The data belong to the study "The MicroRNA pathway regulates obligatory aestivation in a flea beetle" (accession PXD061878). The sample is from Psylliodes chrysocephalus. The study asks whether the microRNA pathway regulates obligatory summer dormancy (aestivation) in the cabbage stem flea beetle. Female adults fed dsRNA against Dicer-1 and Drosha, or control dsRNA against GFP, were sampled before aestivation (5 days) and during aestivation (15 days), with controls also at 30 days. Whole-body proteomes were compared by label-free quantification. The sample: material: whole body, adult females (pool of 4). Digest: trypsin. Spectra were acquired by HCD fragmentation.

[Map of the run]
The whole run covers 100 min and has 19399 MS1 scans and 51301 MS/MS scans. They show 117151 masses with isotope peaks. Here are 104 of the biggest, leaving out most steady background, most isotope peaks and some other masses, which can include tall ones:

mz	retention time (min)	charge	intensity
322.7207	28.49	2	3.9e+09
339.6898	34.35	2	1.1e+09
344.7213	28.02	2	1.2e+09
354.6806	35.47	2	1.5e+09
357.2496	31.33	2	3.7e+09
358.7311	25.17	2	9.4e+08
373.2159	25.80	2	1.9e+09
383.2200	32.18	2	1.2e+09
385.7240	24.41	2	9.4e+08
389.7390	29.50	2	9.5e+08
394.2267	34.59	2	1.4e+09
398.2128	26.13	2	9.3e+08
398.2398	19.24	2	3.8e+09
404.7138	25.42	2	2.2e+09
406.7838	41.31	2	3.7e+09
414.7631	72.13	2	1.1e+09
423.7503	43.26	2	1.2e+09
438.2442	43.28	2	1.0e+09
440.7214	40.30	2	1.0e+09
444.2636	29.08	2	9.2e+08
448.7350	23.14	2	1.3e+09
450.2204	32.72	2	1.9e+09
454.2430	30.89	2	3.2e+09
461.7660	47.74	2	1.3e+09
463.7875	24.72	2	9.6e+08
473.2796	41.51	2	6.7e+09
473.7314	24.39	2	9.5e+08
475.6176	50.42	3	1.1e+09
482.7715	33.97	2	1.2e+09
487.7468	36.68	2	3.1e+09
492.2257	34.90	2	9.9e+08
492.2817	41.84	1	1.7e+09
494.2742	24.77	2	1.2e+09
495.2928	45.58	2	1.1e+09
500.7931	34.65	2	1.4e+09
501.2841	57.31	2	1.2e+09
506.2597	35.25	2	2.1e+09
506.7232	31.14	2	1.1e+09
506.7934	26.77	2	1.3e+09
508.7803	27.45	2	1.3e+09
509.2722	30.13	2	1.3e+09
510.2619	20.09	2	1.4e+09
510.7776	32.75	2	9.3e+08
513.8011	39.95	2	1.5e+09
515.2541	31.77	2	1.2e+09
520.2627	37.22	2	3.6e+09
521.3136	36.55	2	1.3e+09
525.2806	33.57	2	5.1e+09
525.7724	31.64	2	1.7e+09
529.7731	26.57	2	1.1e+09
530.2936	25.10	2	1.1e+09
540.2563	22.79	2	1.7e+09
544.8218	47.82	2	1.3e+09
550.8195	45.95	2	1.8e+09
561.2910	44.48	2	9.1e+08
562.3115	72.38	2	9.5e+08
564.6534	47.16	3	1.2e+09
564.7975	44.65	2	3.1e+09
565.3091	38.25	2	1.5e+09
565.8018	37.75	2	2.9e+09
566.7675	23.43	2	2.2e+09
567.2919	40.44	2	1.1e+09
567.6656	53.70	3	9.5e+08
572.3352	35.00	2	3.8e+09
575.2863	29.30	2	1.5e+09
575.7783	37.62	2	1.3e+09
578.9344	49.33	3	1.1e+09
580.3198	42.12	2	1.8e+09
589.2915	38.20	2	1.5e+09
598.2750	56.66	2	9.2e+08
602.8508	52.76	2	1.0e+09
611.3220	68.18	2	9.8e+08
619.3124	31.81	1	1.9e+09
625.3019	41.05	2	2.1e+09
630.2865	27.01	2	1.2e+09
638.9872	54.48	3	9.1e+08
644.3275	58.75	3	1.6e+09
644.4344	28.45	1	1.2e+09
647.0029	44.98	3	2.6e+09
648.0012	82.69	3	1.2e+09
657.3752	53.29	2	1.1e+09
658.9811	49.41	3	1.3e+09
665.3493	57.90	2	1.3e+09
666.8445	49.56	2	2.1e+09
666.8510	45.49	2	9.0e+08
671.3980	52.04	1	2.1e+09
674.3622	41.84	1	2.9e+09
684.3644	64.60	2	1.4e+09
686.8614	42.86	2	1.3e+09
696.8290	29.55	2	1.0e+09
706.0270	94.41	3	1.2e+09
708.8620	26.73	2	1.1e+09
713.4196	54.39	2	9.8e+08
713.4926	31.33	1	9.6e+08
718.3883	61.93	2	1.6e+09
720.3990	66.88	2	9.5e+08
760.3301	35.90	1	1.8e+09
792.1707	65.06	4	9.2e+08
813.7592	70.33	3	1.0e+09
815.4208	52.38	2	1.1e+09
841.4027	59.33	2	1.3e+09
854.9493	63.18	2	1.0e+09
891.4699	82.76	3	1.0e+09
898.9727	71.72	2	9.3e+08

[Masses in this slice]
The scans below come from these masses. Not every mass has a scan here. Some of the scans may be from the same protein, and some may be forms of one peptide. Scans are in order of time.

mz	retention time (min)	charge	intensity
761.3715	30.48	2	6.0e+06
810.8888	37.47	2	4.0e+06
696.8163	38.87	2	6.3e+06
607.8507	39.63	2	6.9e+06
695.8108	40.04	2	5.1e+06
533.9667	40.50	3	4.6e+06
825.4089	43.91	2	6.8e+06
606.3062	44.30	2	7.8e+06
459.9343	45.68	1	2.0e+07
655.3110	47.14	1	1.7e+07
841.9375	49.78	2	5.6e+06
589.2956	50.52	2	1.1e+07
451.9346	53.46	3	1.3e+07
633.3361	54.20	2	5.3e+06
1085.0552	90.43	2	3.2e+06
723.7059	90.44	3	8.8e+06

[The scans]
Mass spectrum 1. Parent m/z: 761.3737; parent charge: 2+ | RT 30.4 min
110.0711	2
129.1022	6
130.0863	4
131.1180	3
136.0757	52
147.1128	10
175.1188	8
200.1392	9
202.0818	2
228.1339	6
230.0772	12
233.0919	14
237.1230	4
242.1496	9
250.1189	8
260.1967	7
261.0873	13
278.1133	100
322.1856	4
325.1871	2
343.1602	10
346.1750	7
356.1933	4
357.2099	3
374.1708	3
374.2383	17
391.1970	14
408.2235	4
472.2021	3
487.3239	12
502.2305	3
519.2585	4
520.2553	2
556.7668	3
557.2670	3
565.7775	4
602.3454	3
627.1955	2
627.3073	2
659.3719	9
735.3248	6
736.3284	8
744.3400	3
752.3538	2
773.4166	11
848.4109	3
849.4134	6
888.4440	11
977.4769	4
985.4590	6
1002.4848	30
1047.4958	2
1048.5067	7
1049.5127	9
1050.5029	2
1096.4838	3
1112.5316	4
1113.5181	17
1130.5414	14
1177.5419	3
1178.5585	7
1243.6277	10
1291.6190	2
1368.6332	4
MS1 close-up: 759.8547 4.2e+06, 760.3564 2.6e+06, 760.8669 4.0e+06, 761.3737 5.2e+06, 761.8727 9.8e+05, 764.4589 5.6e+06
Marked peaks: 129.1022 [y1-H2O], 130.0863 [y1-NH3], 136.0757 [imm Y], 147.1128 [y1], 200.1392 [internal NI-CO], 202.0818 [internal ND-CO], 228.1339 [internal NI], 230.0772 [internal ND], 242.1496 [internal IQ], 250.1189 [a2], 260.1967 [y2], 261.0873 [b2-NH3], 278.1133 [b2], 343.1602 [internal DIN], 356.1933 [internal NIQ], 357.2099 [y3-NH3], 374.1708 [b3-NH3], 374.2383 [y3], 391.1970 [b3], 487.3239 [y4], 502.2305 [b4-NH3], 519.2585 [b4], 556.7668 [y10-H2O²⁺], 557.2670 [y10-NH3²⁺], 565.7775 [y10²⁺], 602.3454 [y5], 659.3719 [y6], 752.3538 [precursor-NH3²⁺], 773.4166 [y7], 888.4440 [y8], 985.4590 [y9-NH3], 1002.4848 [y9], 1112.5316 [y10-H2O], 1113.5181 [y10-NH3], 1130.5414 [y10], 1243.6277 [y11]
Candidates: {"YNIQNDNGDINLK isolated at M+1": 0.99}

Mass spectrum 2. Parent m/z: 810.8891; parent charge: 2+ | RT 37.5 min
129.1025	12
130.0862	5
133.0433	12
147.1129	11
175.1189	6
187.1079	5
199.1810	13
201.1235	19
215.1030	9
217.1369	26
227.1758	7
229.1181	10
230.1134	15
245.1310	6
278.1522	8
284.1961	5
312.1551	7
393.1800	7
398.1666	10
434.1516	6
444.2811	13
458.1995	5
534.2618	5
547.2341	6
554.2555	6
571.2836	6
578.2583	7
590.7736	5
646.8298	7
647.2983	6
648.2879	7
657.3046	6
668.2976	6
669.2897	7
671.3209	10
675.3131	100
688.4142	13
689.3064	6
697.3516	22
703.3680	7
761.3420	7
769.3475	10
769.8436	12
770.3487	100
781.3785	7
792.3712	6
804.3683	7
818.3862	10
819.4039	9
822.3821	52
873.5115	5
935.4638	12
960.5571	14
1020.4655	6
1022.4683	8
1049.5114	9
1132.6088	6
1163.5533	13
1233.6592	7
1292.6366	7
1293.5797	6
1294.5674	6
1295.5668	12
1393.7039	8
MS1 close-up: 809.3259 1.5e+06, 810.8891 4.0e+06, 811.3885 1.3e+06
Marked peaks: 129.1025 [y1-H2O], 130.0862 [y1-NH3], 147.1129 [y1], 201.1235 [a2], 229.1181 [b2], 278.1522 [y2], 312.1551 [b3-H2O], 393.1800 [y3], 398.1666 [internal PGQD], 458.1995 [internal TQNN], 554.2555 [b5-H2O], 578.2583 [y5], 657.3046 [y6-H2O], 668.2976 [b6-H2O], 669.2897 [b6-NH3], 675.3131 [y6], 781.3785 [b7-H2O], 804.3683 [y7-H2O], 822.3821 [y7], 935.4638 [y8], 1049.5114 [y9], 1163.5533 [y10]
Candidates: {"EVTQNNIFPGQDMK": 0.99}

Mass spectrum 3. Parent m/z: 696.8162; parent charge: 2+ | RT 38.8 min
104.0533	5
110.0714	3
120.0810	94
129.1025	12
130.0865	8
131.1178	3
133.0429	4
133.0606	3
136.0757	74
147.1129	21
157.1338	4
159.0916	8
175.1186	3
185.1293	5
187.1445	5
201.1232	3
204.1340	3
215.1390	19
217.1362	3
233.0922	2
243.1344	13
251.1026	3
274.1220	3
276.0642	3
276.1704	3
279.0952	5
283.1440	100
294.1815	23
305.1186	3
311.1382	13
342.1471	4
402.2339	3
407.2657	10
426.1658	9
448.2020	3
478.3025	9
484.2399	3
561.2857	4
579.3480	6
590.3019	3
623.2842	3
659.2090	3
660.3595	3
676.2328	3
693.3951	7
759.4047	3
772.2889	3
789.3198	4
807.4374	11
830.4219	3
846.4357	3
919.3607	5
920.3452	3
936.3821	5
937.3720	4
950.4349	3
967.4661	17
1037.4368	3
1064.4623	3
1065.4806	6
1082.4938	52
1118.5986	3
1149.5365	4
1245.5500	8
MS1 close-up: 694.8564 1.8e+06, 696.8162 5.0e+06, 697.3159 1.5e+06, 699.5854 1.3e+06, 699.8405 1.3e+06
Marked peaks: 120.0810 [imm F], 129.1025 [y1-H2O], 130.0865 [y1-NH3], 133.0429 [imm C(cam)], 136.0757 [imm Y], 147.1129 [y1], 157.1338 [internal AL-CO], 185.1293 [internal AL], 251.1026 [internal YD-CO], 276.0642 [internal DC(cam)], 276.1704 [y2-H2O], 279.0952 [internal YD], 283.1440 [a2], 294.1815 [y2], 311.1382 [b2], 407.2657 [y3], 426.1658 [b3], 478.3025 [y4], 484.2399 [y8²⁺], 579.3480 [y5], 623.2842 [y10²⁺], 693.3951 [y6], 807.4374 [y7], 950.4349 [y8-NH3], 967.4661 [y8], 1082.4938 [y9], 1245.5500 [y10]
Candidates: {"FYDC(cam)NNTALFK": 0.99}
Probably co-isolated: LEESSWVIEDGK, charge 2, m/z 696.34; its peaks: 204.1340 [y2], 243.1344 [b2], 448.2020 [y4], 561.2857 [y5], 660.3595 [y6], 846.4357 [y7], 1149.5365 [y10]

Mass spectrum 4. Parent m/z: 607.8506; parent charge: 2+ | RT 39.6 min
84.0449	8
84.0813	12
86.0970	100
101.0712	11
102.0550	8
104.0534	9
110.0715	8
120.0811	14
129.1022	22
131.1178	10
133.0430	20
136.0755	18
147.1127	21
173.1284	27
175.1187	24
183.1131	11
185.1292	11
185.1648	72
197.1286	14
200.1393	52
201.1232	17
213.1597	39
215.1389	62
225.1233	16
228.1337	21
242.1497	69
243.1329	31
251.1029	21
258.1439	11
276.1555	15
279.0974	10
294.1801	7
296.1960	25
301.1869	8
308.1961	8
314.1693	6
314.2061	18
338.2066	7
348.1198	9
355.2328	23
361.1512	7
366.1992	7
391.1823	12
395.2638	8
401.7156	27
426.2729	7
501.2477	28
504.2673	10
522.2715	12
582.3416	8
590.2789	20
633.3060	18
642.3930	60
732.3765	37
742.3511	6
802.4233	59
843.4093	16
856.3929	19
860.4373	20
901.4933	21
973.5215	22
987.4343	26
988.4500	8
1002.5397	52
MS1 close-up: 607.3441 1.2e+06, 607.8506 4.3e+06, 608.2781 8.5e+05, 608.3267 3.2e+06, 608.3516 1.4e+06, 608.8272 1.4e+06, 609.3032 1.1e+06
Marked peaks: 86.0970 [imm L/I], 133.0430 [imm C(cam)], 175.1187 [y1], 185.1648 [a2], 213.1597 [b2], 296.1960 [b3-H2O], 314.2061 [b3], 361.1512 [internal TVC(cam)], 395.2638 [b4-H2O], 401.7156 [y7²⁺], 642.3930 [y6], 802.4233 [y7], 901.4933 [y8], 1002.5397 [y9]
Candidates: {"VITVC(cam)PGLTVR": 0.99}

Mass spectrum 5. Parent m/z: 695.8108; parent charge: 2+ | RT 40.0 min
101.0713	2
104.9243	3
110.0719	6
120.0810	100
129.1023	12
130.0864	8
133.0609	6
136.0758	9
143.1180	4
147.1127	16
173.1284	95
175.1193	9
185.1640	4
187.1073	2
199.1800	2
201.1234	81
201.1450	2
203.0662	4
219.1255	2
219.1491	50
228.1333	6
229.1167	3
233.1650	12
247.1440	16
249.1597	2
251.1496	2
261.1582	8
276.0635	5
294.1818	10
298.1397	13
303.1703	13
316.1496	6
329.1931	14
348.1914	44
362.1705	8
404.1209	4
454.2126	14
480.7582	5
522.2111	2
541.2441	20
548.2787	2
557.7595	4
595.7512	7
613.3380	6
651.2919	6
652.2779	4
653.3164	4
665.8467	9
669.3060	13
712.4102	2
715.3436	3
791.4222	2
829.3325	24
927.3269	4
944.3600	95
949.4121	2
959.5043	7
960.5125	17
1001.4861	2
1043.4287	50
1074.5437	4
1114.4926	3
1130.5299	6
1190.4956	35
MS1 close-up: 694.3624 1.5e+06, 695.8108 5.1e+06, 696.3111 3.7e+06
Marked peaks: 101.0713 [imm Q], 120.0810 [imm F], 129.1023 [y1-H2O], 130.0864 [y1-NH3], 147.1127 [y1], 173.1284 [a2], 201.1234 [b2], 219.1491 [internal FV-CO], 233.1650 [internal LF-CO], 247.1440 [internal FV], 261.1582 [internal LF], 276.0635 [internal DC(cam)], 294.1818 [y2], 348.1914 [b3], 362.1705 [internal FVD], 404.1209 [internal DC(cam)Q], 454.2126 [y3], 541.2441 [y4], 595.7512 [y9²⁺], 651.2919 [y5-H2O], 652.2779 [y5-NH3], 669.3060 [y5], 829.3325 [y6], 927.3269 [y7-NH3], 944.3600 [y7], 1043.4287 [y8], 1190.4956 [y9]
Candidates: {"SLFVDC(cam)QSC(cam)FK": 0.99}

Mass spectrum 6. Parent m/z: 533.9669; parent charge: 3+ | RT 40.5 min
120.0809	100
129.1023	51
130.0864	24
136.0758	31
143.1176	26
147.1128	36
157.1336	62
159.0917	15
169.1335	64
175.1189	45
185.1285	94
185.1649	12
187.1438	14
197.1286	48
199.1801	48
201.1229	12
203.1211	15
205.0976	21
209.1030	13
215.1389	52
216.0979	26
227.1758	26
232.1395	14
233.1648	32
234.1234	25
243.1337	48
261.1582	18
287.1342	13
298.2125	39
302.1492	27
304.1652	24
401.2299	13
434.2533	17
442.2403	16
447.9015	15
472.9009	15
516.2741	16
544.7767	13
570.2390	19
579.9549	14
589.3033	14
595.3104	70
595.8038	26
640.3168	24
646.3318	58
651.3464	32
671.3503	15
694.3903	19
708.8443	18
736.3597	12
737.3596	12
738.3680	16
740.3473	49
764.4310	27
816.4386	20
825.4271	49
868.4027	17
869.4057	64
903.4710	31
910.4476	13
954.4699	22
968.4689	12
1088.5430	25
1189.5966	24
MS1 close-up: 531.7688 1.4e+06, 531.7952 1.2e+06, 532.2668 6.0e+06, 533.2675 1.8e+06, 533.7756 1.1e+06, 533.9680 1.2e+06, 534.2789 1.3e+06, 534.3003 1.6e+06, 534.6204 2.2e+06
Marked peaks: 120.0809 [imm F], 129.1023 [y1-H2O], 130.0864 [y1-NH3], 147.1128 [y1], 157.1336 [a2], 185.1285 [b2], 201.1229 [y2-NH3], 216.0979 [internal TGG], 287.1342 [internal TGGA], 298.2125 [b3], 442.2403 [y4], 516.2741 [y11²⁺], 544.7767 [y12²⁺], 589.3033 [y5], 595.3104 [y13²⁺], 646.3318 [y6], 816.4386 [y8], 903.4710 [y9], 1088.5430 [y12], 1189.5966 [y13]
Candidates: {"IALITGGASGLGFSHAK": 0.99}

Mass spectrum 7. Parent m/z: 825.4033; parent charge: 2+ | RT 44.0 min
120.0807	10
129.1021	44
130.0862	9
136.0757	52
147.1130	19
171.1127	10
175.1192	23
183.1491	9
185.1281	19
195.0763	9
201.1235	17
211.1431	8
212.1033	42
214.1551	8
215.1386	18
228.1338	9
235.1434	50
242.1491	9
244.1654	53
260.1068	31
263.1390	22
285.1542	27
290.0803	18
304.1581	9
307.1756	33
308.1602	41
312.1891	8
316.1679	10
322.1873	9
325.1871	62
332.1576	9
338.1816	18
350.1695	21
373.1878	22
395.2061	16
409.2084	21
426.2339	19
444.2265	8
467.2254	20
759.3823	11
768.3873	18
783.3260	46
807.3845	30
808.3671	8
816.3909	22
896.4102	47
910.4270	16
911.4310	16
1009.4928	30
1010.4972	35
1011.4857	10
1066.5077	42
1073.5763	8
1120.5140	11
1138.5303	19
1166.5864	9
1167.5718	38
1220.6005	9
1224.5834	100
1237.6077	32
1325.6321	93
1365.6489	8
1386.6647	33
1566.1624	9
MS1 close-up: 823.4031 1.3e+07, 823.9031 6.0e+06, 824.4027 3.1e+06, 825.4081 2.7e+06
Marked peaks: 136.0757 [imm Y], 171.1127 [internal GL], 175.1192 [y1], 183.1491 [internal PL-CO], 195.0763 [b2-NH3], 201.1235 [internal IS], 211.1431 [internal PL], 212.1033 [b2], 215.1386 [internal LT], 307.1756 [b3-H2O], 308.1602 [b3-NH3], 312.1891 [internal PLT], 325.1871 [b3], 338.1816 [y2], 409.2084 [b4-NH3], 426.2339 [b4], 467.2254 [y3], 759.3823 [y14-H2O²⁺], 768.3873 [y14²⁺], 783.3260 [y6], 896.4102 [y7], 1009.4928 [y8], 1010.4972 [y8 13C], 1066.5077 [y9], 1167.5718 [y10], 1224.5834 [y11], 1325.6321 [y12]
Candidates: {"NPLTGTGLISNDEYR": 0.90}

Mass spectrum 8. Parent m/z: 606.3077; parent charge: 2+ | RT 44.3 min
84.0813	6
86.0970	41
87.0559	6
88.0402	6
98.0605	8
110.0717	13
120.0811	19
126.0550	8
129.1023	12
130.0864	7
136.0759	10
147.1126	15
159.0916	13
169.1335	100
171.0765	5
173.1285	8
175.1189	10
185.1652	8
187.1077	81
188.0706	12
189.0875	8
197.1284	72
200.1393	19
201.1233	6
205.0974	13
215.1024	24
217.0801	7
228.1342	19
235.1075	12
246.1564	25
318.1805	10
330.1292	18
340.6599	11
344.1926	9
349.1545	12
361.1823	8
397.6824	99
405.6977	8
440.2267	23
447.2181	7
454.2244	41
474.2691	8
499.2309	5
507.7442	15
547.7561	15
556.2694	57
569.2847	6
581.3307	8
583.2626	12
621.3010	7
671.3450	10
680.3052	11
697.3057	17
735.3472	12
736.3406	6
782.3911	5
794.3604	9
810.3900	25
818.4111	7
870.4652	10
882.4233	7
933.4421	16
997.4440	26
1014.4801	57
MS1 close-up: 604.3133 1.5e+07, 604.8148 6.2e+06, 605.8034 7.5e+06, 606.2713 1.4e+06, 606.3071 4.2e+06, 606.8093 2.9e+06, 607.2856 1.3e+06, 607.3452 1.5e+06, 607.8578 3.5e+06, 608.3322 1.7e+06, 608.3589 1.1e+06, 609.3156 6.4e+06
Marked peaks: 86.0970 [imm L/I], 87.0559 [imm N], 110.0717 [imm H], 120.0811 [imm F], 159.0916 [imm W], 169.1335 [a2], 197.1284 [b2], 205.0974 [y1], 318.1805 [y2], 447.2181 [b9²⁺], 499.2309 [y9-NH3²⁺], 507.7442 [y9²⁺], 547.7561 [y10-NH3²⁺], 556.2694 [y10²⁺], 569.2847 [y4], 583.2626 [internal PGGFSH], 997.4440 [y9-NH3], 1014.4801 [y9]
Candidates: {"VPPGGFSHNLW isolated at M+1": 0.98}

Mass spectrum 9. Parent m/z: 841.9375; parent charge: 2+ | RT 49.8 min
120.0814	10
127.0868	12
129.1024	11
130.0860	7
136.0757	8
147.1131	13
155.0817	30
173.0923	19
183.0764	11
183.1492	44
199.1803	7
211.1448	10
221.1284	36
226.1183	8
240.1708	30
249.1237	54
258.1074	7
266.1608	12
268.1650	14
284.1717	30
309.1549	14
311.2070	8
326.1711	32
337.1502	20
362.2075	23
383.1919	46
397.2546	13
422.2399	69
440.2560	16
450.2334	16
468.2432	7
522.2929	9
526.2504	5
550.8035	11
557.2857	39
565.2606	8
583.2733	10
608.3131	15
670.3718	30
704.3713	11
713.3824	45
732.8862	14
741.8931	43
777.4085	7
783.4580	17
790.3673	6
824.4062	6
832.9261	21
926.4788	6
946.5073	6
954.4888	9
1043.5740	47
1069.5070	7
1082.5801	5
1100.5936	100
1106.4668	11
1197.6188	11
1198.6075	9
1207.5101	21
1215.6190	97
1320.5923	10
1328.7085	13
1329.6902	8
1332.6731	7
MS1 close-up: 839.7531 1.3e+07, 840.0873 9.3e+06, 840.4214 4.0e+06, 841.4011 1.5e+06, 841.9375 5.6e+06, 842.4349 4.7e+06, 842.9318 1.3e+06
Marked peaks: 127.0868 [internal GP-CO], 129.1024 [y1-H2O], 130.0860 [y1-NH3], 136.0757 [imm Y], 147.1131 [y1], 155.0817 [internal GP], 173.0923 [a2], 183.0764 [b2-H2O], 183.1492 [internal PI-CO], 211.1448 [internal PI], 226.1183 [internal AGP], 258.1074 [b3], 266.1608 [y2-H2O], 268.1650 [internal GPI], 284.1717 [y2], 326.1711 [internal PID], 337.1502 [b4-H2O], 383.1919 [internal GPID], 397.2546 [y3], 450.2334 [b5-H2O], 468.2432 [b5], 522.2929 [y8²⁺], 550.8035 [y9²⁺], 557.2857 [y4], 565.2606 [b6-H2O], 583.2733 [b6], 608.3131 [y10²⁺], 670.3718 [y5], 704.3713 [y12-H2O²⁺], 713.3824 [y12²⁺], 732.8862 [y13-H2O²⁺], 741.8931 [y13²⁺], 777.4085 [y14²⁺], 783.4580 [y6], 832.9261 [precursor-H2O²⁺], 946.5073 [y7], 1043.5740 [y8], 1100.5936 [y9], 1197.6188 [y10-H2O], 1198.6075 [y10-NH3], 1215.6190 [y10], 1328.7085 [y11]
Candidates: {"EAGPIDGPYLLC(cam)LHK": 0.90}

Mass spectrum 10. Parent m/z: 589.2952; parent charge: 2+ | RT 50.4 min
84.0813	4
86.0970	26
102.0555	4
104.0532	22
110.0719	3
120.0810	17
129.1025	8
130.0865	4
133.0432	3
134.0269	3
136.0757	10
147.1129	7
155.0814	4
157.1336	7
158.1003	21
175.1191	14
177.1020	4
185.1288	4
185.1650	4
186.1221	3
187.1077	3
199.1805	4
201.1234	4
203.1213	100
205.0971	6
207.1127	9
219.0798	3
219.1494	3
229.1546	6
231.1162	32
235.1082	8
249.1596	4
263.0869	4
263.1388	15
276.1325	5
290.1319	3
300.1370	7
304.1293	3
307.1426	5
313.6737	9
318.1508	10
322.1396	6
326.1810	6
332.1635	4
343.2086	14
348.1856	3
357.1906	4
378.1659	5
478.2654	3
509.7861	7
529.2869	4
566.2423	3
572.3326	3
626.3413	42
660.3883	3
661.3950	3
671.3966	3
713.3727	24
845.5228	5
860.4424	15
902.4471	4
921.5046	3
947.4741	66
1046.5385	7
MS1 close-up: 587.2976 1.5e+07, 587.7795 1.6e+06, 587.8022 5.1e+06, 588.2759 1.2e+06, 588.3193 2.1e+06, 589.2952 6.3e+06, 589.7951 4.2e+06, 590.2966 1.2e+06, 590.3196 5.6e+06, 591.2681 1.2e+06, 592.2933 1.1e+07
Marked peaks: 104.0532 [imm M], 120.0810 [imm F], 175.1191 [y1], 187.1077 [internal VS], 203.1213 [a2], 207.1127 [internal SF-CO], 231.1162 [b2], 235.1082 [internal SF], 300.1370 [b3-H2O], 304.1293 [internal SFS-H2O], 313.6737 [y5²⁺], 318.1508 [b3], 322.1396 [internal SFS], 326.1810 [y3-NH3], 332.1635 [internal FSP], 343.2086 [y3], 348.1856 [y6-H2O²⁺], 357.1906 [y6²⁺], 529.2869 [y4], 626.3413 [y5], 713.3727 [y6], 860.4424 [y7], 947.4741 [y8], 1046.5385 [y9]
Candidates: {"MVSFSPWPAR": 0.99}

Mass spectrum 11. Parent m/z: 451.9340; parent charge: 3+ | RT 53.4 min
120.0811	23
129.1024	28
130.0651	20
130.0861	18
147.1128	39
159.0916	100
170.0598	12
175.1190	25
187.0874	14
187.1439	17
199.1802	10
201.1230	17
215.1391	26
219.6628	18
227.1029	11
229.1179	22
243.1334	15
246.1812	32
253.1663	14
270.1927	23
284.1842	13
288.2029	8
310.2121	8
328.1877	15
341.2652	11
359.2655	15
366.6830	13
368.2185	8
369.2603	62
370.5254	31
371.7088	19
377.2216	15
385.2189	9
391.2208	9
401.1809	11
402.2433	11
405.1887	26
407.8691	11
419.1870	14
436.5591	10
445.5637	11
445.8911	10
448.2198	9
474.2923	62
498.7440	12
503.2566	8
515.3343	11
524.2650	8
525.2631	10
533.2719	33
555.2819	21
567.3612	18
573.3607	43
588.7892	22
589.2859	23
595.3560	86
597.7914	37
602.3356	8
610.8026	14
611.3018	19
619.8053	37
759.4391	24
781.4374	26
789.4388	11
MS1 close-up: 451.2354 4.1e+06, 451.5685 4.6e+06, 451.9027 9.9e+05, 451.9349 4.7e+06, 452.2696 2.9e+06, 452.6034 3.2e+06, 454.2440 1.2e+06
Marked peaks: 129.1024 [y1-H2O], 130.0861 [y1-NH3], 147.1128 [y1], 159.0916 [imm W], 201.1230 [internal DI-CO], 227.1029 [internal PE], 229.1179 [internal DI], 246.1812 [y2], 253.1663 [b2-NH3], 270.1927 [b2], 328.1877 [internal VDI], 341.2652 [a3], 359.2655 [y3], 369.2603 [b3], 371.7088 [y6-NH3²⁺], 391.2208 [b6²⁺], 401.1809 [internal WVD], 474.2923 [y4], 567.3612 [a5], 573.3607 [y5], 595.3560 [b5], 759.4391 [y6], 781.4374 [b6]
Candidates: {"LRVPEWVDIVK": 0.99}

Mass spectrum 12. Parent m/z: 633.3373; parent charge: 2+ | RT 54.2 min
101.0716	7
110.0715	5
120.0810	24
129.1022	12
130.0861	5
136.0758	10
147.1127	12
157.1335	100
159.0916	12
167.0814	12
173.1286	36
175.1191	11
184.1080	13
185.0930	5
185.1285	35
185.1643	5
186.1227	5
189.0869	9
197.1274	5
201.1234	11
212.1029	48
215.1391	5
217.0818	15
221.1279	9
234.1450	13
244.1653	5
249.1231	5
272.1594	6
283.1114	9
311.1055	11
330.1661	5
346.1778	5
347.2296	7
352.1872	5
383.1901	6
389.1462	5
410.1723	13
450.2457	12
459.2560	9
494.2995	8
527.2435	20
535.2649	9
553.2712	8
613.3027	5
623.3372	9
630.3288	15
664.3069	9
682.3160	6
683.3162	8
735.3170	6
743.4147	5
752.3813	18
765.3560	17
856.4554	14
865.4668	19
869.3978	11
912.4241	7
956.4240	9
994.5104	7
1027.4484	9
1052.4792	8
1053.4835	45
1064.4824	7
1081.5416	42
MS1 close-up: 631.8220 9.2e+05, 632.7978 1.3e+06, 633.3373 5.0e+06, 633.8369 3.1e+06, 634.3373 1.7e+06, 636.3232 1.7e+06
Marked peaks: 120.0810 [imm F], 129.1022 [y1-H2O], 130.0861 [y1-NH3], 147.1127 [y1], 157.1335 [a2], 185.1285 [b2], 234.1450 [y2], 244.1653 [a3], 272.1594 [b3], 330.1661 [internal ISE], 347.2296 [y3], 383.1901 [b4-H2O], 494.2995 [y4], 623.3372 [y5], 752.3813 [y6], 865.4668 [y7], 994.5104 [y8], 1081.5416 [y9]
Candidates: {"AISEIEEFISK": 0.99}
Probably co-isolated: KC(cam)DLLLQDFTEC(cam)SLR, charge 3, m/z 633.31; its peaks: 175.1191 [y1], 535.2649 [y4], 630.3288 [b5], 664.3069 [y5], 743.4147 [b6], 765.3560 [y6], 912.4241 [y7], 1027.4484 [y8]

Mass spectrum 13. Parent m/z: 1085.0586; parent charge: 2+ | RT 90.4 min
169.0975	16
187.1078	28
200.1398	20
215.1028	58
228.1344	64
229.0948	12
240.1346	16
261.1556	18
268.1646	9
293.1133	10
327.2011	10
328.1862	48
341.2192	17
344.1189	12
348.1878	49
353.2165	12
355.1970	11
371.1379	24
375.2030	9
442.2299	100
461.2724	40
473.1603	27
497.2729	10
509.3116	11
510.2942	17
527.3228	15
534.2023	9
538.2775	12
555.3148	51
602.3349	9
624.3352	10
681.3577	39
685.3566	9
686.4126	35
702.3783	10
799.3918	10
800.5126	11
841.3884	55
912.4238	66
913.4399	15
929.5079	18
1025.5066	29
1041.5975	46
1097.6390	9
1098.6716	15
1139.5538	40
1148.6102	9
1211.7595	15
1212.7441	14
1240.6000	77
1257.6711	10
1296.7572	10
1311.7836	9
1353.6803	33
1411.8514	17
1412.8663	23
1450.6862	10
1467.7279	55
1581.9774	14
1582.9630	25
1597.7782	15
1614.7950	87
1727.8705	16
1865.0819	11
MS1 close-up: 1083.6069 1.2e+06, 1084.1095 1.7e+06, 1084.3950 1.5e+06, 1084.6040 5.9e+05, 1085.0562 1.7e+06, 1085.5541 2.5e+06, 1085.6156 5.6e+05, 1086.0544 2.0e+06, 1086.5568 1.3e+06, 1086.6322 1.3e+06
Marked peaks: 187.1078 [a2], 200.1398 [internal LN-CO], 215.1028 [b2], 228.1344 [internal LN], 261.1556 [y2], 327.2011 [internal VLN], 328.1862 [b3], 341.2192 [internal LNI], 348.1878 [y3], 375.2030 [internal NIF], 442.2299 [b4], 461.2724 [y4], 527.3228 [a5], 555.3148 [b5], 624.3352 [y5], 681.3577 [y6], 685.3566 [b6-NH3], 702.3783 [b6], 799.3918 [b7-NH3], 841.3884 [y7], 912.4238 [y8], 929.5079 [b8], 1025.5066 [y9], 1139.5538 [y10], 1240.6000 [y11], 1353.6803 [y12], 1467.7279 [y13], 1597.7782 [y14-NH3], 1614.7950 [y14], 1727.8705 [y15]
Candidates: {"DVLNIFNLTNLAC(cam)GYLSNK": 0.99}

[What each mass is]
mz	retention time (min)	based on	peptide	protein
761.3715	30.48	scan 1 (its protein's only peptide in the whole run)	YNIQNDNGDINLK isolated at M+1	Uncharacterized protein (A0A9P0D2S6) (rests on one peptide)
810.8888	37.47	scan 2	EVTQNNIFPGQDMK	Uncharacterized protein (A0A9P0GJJ2)
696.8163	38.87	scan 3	FYDC(cam)NNTALFK	Cytokine-like nuclear factor N-PAC (A0A9P0GAM1)
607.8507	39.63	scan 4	VITVC(cam)PGLTVR	Alcohol dehydrogenase (A0A9P0D5H5)
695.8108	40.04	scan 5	SLFVDC(cam)QSC(cam)FK	Cytokine-like nuclear factor N-PAC (A0A9P0GAM1)
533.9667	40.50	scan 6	IALITGGASGLGFSHAK	Alcohol dehydrogenase (A0A9P0D5H5)
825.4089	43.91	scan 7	NPLTGTGLISNDEYR	Uncharacterized protein (A0A9P0GJJ2)
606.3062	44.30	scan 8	VPPGGFSHNLW isolated at M+1	Uncharacterized protein (A0A9P0GJJ2)
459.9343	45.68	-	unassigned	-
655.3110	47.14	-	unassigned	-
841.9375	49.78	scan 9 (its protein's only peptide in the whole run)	EAGPIDGPYLLC(cam)LHK	Uncharacterized protein (A0A9P0D2S6) (rests on one peptide)
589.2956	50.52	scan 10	MVSFSPWPAR	Cytokine-like nuclear factor N-PAC (A0A9P0GAM1)
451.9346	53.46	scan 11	LRVPEWVDIVK	Ribosomal protein S19 (A0A9P0CVB8)
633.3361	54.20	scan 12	AISEIEEFISK	Cytokine-like nuclear factor N-PAC (A0A9P0GAM1)
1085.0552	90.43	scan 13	DVLNIFNLTNLAC(cam)GYLSNK	Cytokine-like nuclear factor N-PAC (A0A9P0GAM1)
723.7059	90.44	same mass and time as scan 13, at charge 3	DVLNIFNLTNLAC(cam)GYLSNK	Cytokine-like nuclear factor N-PAC (A0A9P0GAM1)

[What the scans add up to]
- Scans 1 and 9: 2 peptides of Uncharacterized protein (PSYICH_LOCUS10083, A0A9P0D2S6). These scans cover residues 66-80 and 82-94 of its 151 residues.
- Scans 2, 7 and 8: 3 peptides of Uncharacterized protein (PSYICH_LOCUS12304, A0A9P0GJJ2). These scans cover residues 186-199, 233-247 and 283-293 of its 293 residues.
- Scans 3, 5, 10, 12 and 13: 5 peptides of Cytokine-like nuclear factor N-PAC (PSYICH_LOCUS3594, A0A9P0GAM1). These scans cover residues 15-24, 70-80, 82-92, 381-391 and 440-458 of its 527 residues.
- Scans 4 and 6: 2 peptides of Alcohol dehydrogenase (PSYICH_LOCUS14916, A0A9P0D5H5). These scans cover residues 9-25 and 182-192 of its 275 residues.